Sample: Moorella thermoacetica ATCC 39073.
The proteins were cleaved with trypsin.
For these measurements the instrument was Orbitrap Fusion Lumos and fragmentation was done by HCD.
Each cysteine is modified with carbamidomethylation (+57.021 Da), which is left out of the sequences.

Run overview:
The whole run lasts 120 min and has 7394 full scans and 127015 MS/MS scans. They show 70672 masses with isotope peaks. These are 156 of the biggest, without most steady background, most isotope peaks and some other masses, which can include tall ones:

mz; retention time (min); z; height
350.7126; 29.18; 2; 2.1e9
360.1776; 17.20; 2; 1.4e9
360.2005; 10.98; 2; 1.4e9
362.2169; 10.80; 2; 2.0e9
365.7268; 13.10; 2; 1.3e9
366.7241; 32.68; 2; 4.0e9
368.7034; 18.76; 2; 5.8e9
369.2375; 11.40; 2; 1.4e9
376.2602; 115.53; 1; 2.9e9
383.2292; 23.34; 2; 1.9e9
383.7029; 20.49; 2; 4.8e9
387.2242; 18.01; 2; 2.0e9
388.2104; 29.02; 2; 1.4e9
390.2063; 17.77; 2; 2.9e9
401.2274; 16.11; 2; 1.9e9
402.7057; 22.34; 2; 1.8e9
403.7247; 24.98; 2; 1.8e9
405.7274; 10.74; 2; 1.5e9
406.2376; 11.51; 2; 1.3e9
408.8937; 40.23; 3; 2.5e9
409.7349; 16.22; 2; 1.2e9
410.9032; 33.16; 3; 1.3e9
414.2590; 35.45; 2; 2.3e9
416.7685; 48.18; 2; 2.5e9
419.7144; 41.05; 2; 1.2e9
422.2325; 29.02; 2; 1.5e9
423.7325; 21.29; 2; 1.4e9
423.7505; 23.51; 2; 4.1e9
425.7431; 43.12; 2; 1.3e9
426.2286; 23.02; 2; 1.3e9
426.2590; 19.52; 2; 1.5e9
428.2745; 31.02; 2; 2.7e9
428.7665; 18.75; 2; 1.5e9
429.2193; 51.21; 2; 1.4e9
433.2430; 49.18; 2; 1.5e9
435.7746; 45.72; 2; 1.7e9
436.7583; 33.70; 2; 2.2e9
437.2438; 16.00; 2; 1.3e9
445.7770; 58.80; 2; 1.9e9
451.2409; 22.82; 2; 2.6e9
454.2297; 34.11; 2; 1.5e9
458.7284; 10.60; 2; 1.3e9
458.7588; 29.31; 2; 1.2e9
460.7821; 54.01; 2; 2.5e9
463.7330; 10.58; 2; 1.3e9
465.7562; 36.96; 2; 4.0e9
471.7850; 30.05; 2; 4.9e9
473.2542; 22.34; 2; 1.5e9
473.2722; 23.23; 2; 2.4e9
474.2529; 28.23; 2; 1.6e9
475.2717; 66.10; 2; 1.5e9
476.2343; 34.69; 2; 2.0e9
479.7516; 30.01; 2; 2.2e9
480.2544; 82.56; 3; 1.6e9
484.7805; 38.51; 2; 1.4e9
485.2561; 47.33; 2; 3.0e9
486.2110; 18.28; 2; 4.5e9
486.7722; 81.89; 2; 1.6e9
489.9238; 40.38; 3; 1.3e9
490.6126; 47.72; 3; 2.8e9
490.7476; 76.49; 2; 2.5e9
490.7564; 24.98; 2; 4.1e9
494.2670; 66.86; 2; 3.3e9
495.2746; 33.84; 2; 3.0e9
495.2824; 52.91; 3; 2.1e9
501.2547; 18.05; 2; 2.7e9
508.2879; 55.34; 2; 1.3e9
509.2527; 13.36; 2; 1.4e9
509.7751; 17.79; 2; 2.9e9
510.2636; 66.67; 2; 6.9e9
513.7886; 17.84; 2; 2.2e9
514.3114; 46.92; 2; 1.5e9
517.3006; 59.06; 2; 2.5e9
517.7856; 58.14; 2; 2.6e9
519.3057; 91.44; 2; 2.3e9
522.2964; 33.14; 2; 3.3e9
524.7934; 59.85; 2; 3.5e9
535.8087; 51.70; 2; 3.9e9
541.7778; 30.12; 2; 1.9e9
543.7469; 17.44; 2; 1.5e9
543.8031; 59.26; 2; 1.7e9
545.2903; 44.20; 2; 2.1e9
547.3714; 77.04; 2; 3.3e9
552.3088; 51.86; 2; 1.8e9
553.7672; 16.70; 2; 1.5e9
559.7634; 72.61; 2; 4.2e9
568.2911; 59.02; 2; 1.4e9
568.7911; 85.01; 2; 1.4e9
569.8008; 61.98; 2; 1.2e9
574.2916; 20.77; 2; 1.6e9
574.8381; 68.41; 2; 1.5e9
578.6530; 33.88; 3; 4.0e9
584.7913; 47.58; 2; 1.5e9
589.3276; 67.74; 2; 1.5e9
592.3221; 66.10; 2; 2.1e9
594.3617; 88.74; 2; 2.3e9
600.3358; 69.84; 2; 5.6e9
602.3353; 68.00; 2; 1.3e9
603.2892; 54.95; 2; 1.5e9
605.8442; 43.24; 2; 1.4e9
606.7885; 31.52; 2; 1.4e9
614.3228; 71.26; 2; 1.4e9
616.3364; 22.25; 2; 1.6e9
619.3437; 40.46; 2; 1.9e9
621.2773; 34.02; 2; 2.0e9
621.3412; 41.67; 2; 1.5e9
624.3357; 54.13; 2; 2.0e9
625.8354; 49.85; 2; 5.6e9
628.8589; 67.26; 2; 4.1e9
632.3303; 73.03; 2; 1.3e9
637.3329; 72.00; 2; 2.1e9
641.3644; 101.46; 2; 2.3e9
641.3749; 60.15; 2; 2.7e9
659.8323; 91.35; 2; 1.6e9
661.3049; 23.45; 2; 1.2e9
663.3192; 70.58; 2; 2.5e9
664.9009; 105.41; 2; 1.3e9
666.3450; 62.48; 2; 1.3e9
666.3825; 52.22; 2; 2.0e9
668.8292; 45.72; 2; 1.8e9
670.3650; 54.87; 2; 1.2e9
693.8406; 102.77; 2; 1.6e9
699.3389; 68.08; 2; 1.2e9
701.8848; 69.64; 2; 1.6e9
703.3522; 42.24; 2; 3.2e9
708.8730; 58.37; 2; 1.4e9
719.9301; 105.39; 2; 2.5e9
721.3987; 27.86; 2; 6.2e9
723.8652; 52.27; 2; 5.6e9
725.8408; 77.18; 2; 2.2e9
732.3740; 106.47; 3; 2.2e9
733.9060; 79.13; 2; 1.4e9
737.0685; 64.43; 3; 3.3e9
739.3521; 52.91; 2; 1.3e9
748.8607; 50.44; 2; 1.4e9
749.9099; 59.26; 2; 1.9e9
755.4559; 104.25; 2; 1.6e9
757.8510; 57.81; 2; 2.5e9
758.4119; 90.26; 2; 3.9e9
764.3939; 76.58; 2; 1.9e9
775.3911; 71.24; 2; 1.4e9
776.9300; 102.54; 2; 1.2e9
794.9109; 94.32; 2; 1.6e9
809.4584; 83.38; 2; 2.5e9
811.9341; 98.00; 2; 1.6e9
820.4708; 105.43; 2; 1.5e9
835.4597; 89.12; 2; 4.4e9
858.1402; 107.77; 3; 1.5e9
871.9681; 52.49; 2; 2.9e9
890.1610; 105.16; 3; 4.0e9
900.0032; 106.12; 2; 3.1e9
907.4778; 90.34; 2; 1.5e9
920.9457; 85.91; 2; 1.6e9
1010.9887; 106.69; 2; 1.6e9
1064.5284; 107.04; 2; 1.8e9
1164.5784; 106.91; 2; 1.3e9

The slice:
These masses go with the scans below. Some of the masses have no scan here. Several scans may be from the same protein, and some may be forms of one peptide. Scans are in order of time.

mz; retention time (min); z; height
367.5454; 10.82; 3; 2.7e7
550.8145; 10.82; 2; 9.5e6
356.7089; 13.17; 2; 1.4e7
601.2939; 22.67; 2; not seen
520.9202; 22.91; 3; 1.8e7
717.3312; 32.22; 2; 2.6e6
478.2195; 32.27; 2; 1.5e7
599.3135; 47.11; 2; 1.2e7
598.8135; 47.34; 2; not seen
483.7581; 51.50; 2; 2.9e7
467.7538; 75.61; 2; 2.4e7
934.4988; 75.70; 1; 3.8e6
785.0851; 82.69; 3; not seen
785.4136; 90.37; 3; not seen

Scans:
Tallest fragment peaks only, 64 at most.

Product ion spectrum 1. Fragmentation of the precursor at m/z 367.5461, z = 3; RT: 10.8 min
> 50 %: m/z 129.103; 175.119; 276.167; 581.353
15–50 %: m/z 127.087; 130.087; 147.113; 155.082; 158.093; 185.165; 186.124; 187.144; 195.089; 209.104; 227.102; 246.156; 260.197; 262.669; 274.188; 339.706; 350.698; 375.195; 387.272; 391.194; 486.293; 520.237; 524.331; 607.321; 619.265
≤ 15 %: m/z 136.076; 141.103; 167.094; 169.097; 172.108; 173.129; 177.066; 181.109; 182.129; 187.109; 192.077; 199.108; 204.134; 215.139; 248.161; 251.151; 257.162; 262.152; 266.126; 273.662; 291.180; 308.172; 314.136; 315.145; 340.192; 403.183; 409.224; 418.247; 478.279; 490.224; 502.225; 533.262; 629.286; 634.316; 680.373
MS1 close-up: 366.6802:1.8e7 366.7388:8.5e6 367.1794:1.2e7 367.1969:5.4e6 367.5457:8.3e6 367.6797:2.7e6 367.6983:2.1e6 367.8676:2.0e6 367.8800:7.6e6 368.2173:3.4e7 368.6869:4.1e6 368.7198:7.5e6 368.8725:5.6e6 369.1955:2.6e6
Matched peaks:
- 147.113: y1
- 260.197: y2
- 486.293: y4
- 680.373: y6
- 409.224: y7++
- 478.279: b5
- 308.172: b6++
- 129.103: y1-H2O
- 130.087: y1-NH3
- 185.165: a2
Assignment: VIAHGHPELK [99%]
From: Oxalate oxidoreductase subunit beta (Moth_1591, Q2RI42)

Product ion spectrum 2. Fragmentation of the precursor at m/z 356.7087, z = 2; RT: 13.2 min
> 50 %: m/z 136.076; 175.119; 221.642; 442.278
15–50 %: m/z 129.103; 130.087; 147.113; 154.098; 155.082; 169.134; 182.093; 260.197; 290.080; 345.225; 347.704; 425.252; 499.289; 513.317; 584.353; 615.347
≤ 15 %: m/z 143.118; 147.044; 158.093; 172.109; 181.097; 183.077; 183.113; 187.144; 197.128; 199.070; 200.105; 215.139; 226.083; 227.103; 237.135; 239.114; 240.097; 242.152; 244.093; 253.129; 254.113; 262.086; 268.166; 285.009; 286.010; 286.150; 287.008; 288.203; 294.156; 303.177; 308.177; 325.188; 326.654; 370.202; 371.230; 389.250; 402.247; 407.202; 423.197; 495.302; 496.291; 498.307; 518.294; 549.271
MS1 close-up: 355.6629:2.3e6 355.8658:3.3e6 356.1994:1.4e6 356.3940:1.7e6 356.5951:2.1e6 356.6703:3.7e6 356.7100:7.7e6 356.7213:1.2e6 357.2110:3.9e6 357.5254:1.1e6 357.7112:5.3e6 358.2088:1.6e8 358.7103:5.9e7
Matched peaks:
- 175.119: y1
- 288.203: y2
- 345.225: y3
- 442.278: y4
- 221.642: y4++
- 513.317: y5
- 584.353: y6
- 200.105: b2
- 158.093: y1-NH3
- 425.252: y4-NH3
- 496.291: y5-NH3
- 182.093: b2-H2O
- 183.077: b2-NH3
- 253.129: b3-H2O
- 254.113: b3-NH3
- 407.202: b5-H2O
- 172.109: a2
- 347.704: parent-H2O++
- 155.082: PG internal
- 268.166: PGL internal
Assignment: QAAPGLR [99%]
From: Glutamine-dependent NAD(+) synthetase (nadE, Q2RL06)

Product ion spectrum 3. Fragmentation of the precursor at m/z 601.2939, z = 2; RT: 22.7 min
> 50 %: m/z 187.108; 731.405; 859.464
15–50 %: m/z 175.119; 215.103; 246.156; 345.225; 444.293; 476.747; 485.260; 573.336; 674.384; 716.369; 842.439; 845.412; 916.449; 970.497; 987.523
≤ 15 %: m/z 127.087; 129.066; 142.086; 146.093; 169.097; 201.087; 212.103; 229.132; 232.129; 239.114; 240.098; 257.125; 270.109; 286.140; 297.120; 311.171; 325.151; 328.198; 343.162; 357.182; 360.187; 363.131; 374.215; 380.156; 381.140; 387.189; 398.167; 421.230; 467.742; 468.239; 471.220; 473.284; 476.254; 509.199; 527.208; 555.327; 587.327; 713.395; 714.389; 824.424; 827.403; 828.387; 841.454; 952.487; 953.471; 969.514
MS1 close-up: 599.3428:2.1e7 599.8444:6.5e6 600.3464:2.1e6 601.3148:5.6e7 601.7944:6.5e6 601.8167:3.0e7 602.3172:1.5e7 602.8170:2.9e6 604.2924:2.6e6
Matched peaks:
- 175.119: y1
- 246.156: y2
- 374.215: y3
- 473.284: y4
- 587.327: y5
- 716.369: y6
- 845.412: y7
- 916.449: y8
- 286.140: b3
- 229.132: y2-NH3
- 827.403: y7-H2O
Assignment: GDLAEENVQAR [99%]
From: Glutamine-dependent NAD(+) synthetase (nadE, Q2RL06)
Likely also present: DVQQGTEVVAR, 2+, precursor 601.31. Ions: b2 215.103, b3 343.162, y3 345.225, y4 444.293, b4 471.220, y5 573.336, y6 674.384, y7 731.405, y8 859.464, y9 987.523

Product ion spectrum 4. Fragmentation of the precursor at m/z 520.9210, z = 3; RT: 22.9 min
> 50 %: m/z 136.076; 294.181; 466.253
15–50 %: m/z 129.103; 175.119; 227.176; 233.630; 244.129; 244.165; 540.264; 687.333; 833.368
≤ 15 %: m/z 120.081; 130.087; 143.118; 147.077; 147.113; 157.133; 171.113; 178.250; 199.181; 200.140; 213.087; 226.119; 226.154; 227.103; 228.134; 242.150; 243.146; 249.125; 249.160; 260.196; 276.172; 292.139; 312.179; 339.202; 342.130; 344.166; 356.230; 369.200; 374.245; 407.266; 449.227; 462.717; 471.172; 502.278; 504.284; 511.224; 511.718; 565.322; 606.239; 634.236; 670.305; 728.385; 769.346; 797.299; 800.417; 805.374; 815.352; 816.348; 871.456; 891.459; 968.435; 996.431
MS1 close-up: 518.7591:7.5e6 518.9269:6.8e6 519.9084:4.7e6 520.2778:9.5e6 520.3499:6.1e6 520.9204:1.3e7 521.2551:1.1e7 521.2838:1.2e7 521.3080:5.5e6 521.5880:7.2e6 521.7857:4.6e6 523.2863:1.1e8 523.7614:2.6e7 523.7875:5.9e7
Matched peaks:
- 175.119: y1
- 312.179: y2
- 369.200: y3
- 466.253: y4
- 233.630: y4++
- 565.322: y5
- 728.385: y6
- 200.140: b2
- 670.305: b6
- 833.368: b7
- 996.431: b8
- 449.227: y4-NH3
- 815.352: b7-H2O
- 816.348: b7-NH3
- 805.374: a7
- 968.435: a8
- 213.087: PD internal
- 292.139: PGH internal
- 342.130: PDE internal
- 471.172: PDEE internal
- 634.236: PDEEY internal
- 797.299: PDEEYY internal
- 136.076: immonium Y
Assignment: KAPDEEYYVPGHR [99%]
From: Oxalate oxidoreductase subunit beta (Moth_1591, Q2RI42)
Likely also present: VAALFGGGGHR, 2+, precursor 521.28. Ions: b2 171.113, b3 242.150, y6 540.264, y7 687.333, y8 800.417, y9 871.456

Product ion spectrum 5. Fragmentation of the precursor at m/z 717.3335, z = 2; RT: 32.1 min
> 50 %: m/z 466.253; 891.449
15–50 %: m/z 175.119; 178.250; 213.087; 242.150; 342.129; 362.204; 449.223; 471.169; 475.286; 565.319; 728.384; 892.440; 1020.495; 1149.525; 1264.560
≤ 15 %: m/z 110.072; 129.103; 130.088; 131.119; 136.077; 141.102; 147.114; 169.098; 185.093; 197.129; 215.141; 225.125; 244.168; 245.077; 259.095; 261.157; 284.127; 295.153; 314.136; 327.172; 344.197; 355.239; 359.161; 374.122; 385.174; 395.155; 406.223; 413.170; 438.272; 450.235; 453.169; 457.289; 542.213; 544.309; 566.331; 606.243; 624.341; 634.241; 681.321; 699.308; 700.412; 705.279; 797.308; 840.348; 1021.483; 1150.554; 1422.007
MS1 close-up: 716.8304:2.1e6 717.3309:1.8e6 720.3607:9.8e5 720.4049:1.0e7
Matched peaks:
- 175.119: y1
- 466.253: y4
- 565.319: y5
- 728.384: y6
- 891.449: y7
- 1020.495: y8
- 1149.525: y9
- 1264.560: y10
- 681.321: y11++
- 169.098: b2
- 284.127: b3
- 413.170: b4
- 542.213: b5
- 705.279: b6
- 295.153: y2-NH3
- 449.223: y4-NH3
- 395.155: b4-H2O
- 141.102: a2
- 385.174: a4
- 185.093: PD-CO internal
- 197.129: VP internal
- 213.087: PD internal
- 245.077: DE internal
- 259.095: EE internal
- 342.129: PDE internal
- 374.122: DEE internal
- 634.241: PDEEY internal
- 110.072: immonium H
- 136.077: immonium Y
Assignment: APDEEYYVPGHR with an M+1 precursor [99%]
From: Oxalate oxidoreductase subunit beta (Moth_1591, Q2RI42)

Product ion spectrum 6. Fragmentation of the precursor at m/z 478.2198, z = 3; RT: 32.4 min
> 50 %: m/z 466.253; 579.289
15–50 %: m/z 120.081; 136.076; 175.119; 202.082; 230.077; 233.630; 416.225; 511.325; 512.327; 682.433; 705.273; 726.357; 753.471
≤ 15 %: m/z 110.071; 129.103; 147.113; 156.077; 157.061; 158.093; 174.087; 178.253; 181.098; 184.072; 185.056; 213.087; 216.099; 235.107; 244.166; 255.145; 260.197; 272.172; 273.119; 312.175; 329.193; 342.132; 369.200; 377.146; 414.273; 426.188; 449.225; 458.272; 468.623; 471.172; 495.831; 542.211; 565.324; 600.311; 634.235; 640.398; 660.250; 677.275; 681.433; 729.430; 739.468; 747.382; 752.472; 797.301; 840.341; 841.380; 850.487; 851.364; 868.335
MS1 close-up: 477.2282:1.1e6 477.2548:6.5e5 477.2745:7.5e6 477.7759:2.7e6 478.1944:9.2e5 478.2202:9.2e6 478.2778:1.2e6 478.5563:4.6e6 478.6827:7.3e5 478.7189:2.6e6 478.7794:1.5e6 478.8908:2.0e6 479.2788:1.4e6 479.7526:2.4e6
Compared with scan 4, this peptide measures about 128.10 Da lighter. Recurring here: scan 4's y1, y2, y3, y4, y4++ and y5. Moved by the same mass: scan 4's b6 to 542.211 (b5 here), b7 to 705.273 (b6 here), b8 to 868.335 (b7 here).
Matched peaks:
- 175.119: y1
- 312.175: y2
- 369.200: y3
- 466.253: y4
- 233.630: y4++
- 565.324: y5
- 542.211: b5
- 705.273: b6
- 868.335: b7
- 158.093: y1-NH3
- 449.225: y4-NH3
- 677.275: a6
- 840.341: a7
- 342.132: PDE internal
- 471.172: PDEE internal
- 634.235: PDEEY internal
- 797.301: PDEEYY internal
- 110.071: immonium H
- 136.076: immonium Y
Assignment: APDEEYYVPGHR [99%]
From: Oxalate oxidoreductase subunit beta (Moth_1591, Q2RI42)
Likely also present: NSAGLPPGLK, 2+, precursor 477.27. Ions: y1 147.113, b2 202.082, y2 260.197, b3 273.119, y4 414.273, y5 511.325, y7 681.433, y8 752.472

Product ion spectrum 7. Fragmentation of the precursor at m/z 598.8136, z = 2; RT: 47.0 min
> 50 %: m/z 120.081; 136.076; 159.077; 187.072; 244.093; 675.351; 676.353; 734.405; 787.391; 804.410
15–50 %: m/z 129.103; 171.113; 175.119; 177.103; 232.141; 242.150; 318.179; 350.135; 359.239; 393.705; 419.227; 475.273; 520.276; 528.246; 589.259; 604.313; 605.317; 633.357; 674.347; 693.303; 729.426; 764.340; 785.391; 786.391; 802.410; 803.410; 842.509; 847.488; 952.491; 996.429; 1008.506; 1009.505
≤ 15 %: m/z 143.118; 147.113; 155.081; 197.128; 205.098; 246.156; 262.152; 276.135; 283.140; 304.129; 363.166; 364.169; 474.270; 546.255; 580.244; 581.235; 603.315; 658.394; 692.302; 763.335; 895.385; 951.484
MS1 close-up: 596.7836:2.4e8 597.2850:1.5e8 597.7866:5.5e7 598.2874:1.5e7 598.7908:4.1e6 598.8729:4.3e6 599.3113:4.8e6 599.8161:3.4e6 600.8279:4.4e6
Matched peaks:
- 147.113: y1
- 318.179: y3
- 419.227: y4
- 520.276: y5
- 633.357: y6
- 734.405: y7
- 847.488: y8
- 187.072: b2
- 350.135: b3
- 129.103: y1-H2O
- 546.255: b5-H2O
- 159.077: a2
- 136.076: immonium Y
Assignment: EGYLTLTTGNK [99%]
From: Glutamine-dependent NAD(+) synthetase (nadE, Q2RL06)

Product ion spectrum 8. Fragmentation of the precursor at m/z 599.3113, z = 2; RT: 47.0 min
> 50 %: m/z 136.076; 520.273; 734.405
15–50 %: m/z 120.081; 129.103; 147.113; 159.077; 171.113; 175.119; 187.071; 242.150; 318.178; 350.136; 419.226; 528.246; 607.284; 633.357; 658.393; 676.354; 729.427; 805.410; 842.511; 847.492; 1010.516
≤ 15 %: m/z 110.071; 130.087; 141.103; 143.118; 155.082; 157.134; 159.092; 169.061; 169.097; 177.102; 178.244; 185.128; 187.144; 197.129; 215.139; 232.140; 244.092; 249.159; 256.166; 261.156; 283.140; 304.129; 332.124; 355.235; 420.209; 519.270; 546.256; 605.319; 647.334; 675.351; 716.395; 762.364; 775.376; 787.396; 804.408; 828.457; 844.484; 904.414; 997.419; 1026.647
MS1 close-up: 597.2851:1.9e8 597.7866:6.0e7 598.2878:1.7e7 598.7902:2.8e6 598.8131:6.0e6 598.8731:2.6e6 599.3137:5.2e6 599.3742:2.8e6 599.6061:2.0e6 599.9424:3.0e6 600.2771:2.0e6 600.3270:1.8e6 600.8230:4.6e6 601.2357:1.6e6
Matched peaks:
- 147.113: y1
- 261.156: y2
- 318.178: y3
- 419.226: y4
- 520.273: y5
- 633.357: y6
- 734.405: y7
- 847.492: y8
- 187.071: b2
- 350.136: b3
- 129.103: y1-H2O
- 130.087: y1-NH3
- 716.395: y7-H2O
- 169.061: b2-H2O
- 332.124: b3-H2O
- 546.256: b5-H2O
- 159.077: a2
- 187.144: LT-CO internal
- 197.129: LT-H2O internal
- 215.139: LT internal
- 136.076: immonium Y
Assignment: EGYLTLTTGNK with an M+1 precursor [99%]
From: Glutamine-dependent NAD(+) synthetase (nadE, Q2RL06)

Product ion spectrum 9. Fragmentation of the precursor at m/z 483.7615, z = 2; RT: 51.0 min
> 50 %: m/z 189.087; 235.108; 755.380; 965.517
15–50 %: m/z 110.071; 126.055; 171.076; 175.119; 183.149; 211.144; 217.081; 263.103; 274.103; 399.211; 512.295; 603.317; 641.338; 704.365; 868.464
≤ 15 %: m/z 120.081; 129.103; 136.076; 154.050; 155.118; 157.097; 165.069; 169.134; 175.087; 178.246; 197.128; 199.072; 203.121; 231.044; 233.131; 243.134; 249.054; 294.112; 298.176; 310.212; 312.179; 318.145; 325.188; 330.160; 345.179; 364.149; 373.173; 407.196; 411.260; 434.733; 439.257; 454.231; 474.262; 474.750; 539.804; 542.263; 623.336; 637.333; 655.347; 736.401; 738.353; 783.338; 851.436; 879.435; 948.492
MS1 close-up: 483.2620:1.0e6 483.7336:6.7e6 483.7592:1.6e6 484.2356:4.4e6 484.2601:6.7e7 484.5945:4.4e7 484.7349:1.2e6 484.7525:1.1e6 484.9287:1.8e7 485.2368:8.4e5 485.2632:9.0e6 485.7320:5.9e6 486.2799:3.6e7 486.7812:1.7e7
Matched peaks:
- 175.119: y1
- 474.262: y4
- 637.333: y5
- 736.401: y6
- 312.179: b3-H2O
- 203.121: a2
- 474.750: parent-H2O++
- 136.076: immonium Y
Assignment: VMVYDLAR [90%]
From: Glutamine-dependent NAD(+) synthetase (nadE, Q2RL06)
Likely also present: SEGVIPLNELSHR, 3+, precursor 484.26. Ions: b2 217.081, b3 274.103, b4 373.173, y3 399.211, y4 512.295, y5 641.338, y6 755.380, y7 868.464, y8 965.517

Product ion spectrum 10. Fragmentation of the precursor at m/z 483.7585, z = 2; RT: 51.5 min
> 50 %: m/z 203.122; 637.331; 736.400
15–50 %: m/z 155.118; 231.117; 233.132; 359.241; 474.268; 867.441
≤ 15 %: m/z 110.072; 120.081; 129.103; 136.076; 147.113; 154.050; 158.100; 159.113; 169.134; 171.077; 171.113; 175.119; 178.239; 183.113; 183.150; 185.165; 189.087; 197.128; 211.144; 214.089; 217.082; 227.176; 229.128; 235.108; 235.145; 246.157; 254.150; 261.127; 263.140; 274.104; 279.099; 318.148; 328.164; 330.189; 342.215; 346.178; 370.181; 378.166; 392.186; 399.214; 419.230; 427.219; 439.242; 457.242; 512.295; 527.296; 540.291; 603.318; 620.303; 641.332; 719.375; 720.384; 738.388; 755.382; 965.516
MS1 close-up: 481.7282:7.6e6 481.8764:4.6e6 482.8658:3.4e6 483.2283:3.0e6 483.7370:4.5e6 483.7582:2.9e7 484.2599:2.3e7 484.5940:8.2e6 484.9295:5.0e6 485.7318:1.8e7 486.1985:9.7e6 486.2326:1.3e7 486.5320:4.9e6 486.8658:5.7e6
The same precursor as scan 9 and at about the same time. The peaks in common include scan 9's y1, y4, y5 and y6.
Matched peaks:
- 175.119: y1
- 246.157: y2
- 359.241: y3
- 474.268: y4
- 637.331: y5
- 736.400: y6
- 867.441: y7
- 231.117: b2
- 330.189: b3
- 229.128: y2-NH3
- 342.215: y3-NH3
- 457.242: y4-NH3
- 620.303: y5-NH3
- 719.375: y6-NH3
- 203.122: a2
- 235.145: VY-CO internal
- 263.140: VY internal
- 279.099: YD internal
- 378.166: VYD internal
- 136.076: immonium Y
Assignment: VMVYDLAR [99%]
From: Glutamine-dependent NAD(+) synthetase (nadE, Q2RL06)
Likely also present: SEGVIPLNELSHR, 3+, precursor 484.26. Ions: b2 217.082, b3 274.104, y3 399.214, y4 512.295, y6 755.382, y8 965.516

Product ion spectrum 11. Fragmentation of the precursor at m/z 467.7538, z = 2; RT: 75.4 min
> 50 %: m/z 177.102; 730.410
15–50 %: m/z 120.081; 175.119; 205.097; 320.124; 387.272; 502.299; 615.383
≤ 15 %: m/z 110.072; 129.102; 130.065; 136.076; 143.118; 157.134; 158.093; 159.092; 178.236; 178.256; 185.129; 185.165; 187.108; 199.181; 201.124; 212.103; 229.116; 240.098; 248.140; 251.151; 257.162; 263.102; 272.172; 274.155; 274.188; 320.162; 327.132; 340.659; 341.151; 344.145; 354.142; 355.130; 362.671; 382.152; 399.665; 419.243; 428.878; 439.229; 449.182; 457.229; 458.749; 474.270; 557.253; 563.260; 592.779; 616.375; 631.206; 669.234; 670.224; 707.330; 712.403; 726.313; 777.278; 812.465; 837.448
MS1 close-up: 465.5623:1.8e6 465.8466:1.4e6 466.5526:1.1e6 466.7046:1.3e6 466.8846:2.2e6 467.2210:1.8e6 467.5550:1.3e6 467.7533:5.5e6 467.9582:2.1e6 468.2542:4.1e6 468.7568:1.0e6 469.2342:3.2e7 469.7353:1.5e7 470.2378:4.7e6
Matched peaks:
- 175.119: y1
- 274.188: y2
- 387.272: y3
- 502.299: y4
- 615.383: y5
- 730.410: y6
- 205.097: b2
- 320.124: b3
- 158.093: y1-NH3
- 257.162: y2-NH3
- 712.403: y6-H2O
- 177.102: a2
- 458.749: parent-H2O++
- 201.124: DL-CO internal
- 229.116: DL internal
- 263.102: FD internal
- 344.145: DLD internal
- 457.229: DLDL internal
- 120.081: immonium F
Assignment: GFDLDLVR [99%]
From: Glutamine-dependent NAD(+) synthetase (nadE, Q2RL06)

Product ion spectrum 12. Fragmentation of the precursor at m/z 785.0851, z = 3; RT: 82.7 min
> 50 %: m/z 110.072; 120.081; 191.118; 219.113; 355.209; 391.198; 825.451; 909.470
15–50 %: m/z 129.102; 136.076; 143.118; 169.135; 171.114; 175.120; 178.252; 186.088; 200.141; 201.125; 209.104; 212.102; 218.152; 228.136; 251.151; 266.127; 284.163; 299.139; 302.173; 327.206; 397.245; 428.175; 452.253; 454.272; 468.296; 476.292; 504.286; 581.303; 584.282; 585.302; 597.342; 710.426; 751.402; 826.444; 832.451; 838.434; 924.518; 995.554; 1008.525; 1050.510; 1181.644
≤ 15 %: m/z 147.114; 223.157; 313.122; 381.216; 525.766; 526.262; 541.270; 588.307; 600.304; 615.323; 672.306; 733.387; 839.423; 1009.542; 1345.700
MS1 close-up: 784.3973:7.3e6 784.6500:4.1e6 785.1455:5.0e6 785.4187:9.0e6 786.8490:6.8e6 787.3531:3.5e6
Matched peaks:
- 147.114: y1
- 381.216: y3
- 452.253: y4
- 581.303: y5
- 751.402: y7
- 838.434: y8
- 909.470: y9
- 832.451: b7
- 1345.700: b13
- 129.102: y1-H2O
- 733.387: y7-H2O
- 588.307: y13-H2O++
- 169.135: a2
- 355.209: a3
- 186.088: GGA internal
- 228.136: GAV internal
- 110.072: immonium H
- 136.076: immonium Y
Assignment: VPWIHAQITNGGAVASGIEAAYK [90%]
From: Oxalate oxidoreductase subunit beta (Moth_1591, Q2RI42)
Likely also present: FALPNSEIMIHQPMGGTQGQAVDIEIHAK, 4+, precursor 783.90. Ions: y2 218.152, b2 219.113, y4 468.296, y5 597.342, y6 710.426, y7 825.451, y8 924.518, y9 995.554

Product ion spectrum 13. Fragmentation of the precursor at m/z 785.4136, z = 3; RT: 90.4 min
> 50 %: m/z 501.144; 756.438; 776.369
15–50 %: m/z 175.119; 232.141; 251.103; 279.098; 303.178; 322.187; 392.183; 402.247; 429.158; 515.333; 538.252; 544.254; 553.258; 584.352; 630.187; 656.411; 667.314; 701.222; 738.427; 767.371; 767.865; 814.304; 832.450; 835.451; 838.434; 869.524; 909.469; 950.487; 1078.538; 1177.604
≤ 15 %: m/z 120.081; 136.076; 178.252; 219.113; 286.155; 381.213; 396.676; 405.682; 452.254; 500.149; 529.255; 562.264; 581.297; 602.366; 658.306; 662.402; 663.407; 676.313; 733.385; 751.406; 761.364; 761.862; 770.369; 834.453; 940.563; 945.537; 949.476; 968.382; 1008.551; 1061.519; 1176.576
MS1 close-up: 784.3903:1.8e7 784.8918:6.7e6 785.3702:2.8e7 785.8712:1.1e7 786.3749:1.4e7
Relative to scan 12, the neutral mass is about 0.99 Da heavier. The peaks in common include that scan's b7, y3, y4, y5, y7, y8 and y9.
Matched peaks:
- 381.213: y3
- 452.254: y4
- 581.297: y5
- 751.406: y7
- 838.434: y8
- 909.469: y9
- 1008.551: y10
- 832.450: b7
- 945.537: b8
- 733.385: y7-H2O
- 136.076: immonium Y
Assignment: VPWIHAQITN[Deamidated]GGAVASGIEAAYK [60%] or VPWIHAQITNGGAVASGIEAAYK with an M+1 precursor [25%]
Deamidation and a 13C precursor both add about 1 Da.
From: Oxalate oxidoreductase subunit beta (Moth_1591, Q2RI42)

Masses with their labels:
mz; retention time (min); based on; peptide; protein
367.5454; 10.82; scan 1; VIAHGHPELK; Moth_1591
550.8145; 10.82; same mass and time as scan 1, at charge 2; VIAHGHPELK; Moth_1591
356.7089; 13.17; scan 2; QAAPGLR; nadE
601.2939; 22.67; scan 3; GDLAEENVQAR; nadE
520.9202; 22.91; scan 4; KAPDEEYYVPGHR; Moth_1591
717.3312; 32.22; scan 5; APDEEYYVPGHR with an M+1 precursor; Moth_1591
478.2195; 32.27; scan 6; APDEEYYVPGHR; Moth_1591
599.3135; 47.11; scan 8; EGYLTLTTGNK with an M+1 precursor; nadE
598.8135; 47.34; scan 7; EGYLTLTTGNK; nadE
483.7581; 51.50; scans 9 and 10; VMVYDLAR; nadE
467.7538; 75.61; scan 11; GFDLDLVR; nadE
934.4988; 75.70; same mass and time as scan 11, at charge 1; GFDLDLVR; nadE
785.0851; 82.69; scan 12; VPWIHAQITNGGAVASGIEAAYK; Moth_1591
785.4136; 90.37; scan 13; VPWIHAQITN[Deamidated]GGAVASGIEAAYK (uncertain); Moth_1591

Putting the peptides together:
- Scans 1, 4, 5, 6, 12 and 13: 4 peptides of Oxalate oxidoreductase subunit beta (Moth_1591, Q2RI42). These scans cover residues 10-22, 67-89 and 181-190 of its 314 residues.
- Scans 2, 3, 7, 8, 9, 10 and 11: 5 peptides of Glutamine-dependent NAD(+) synthetase (nadE, Q2RL06). These scans cover residues 404-414, 427-437, 464-471, 530-537 and 552-558 of its 577 residues.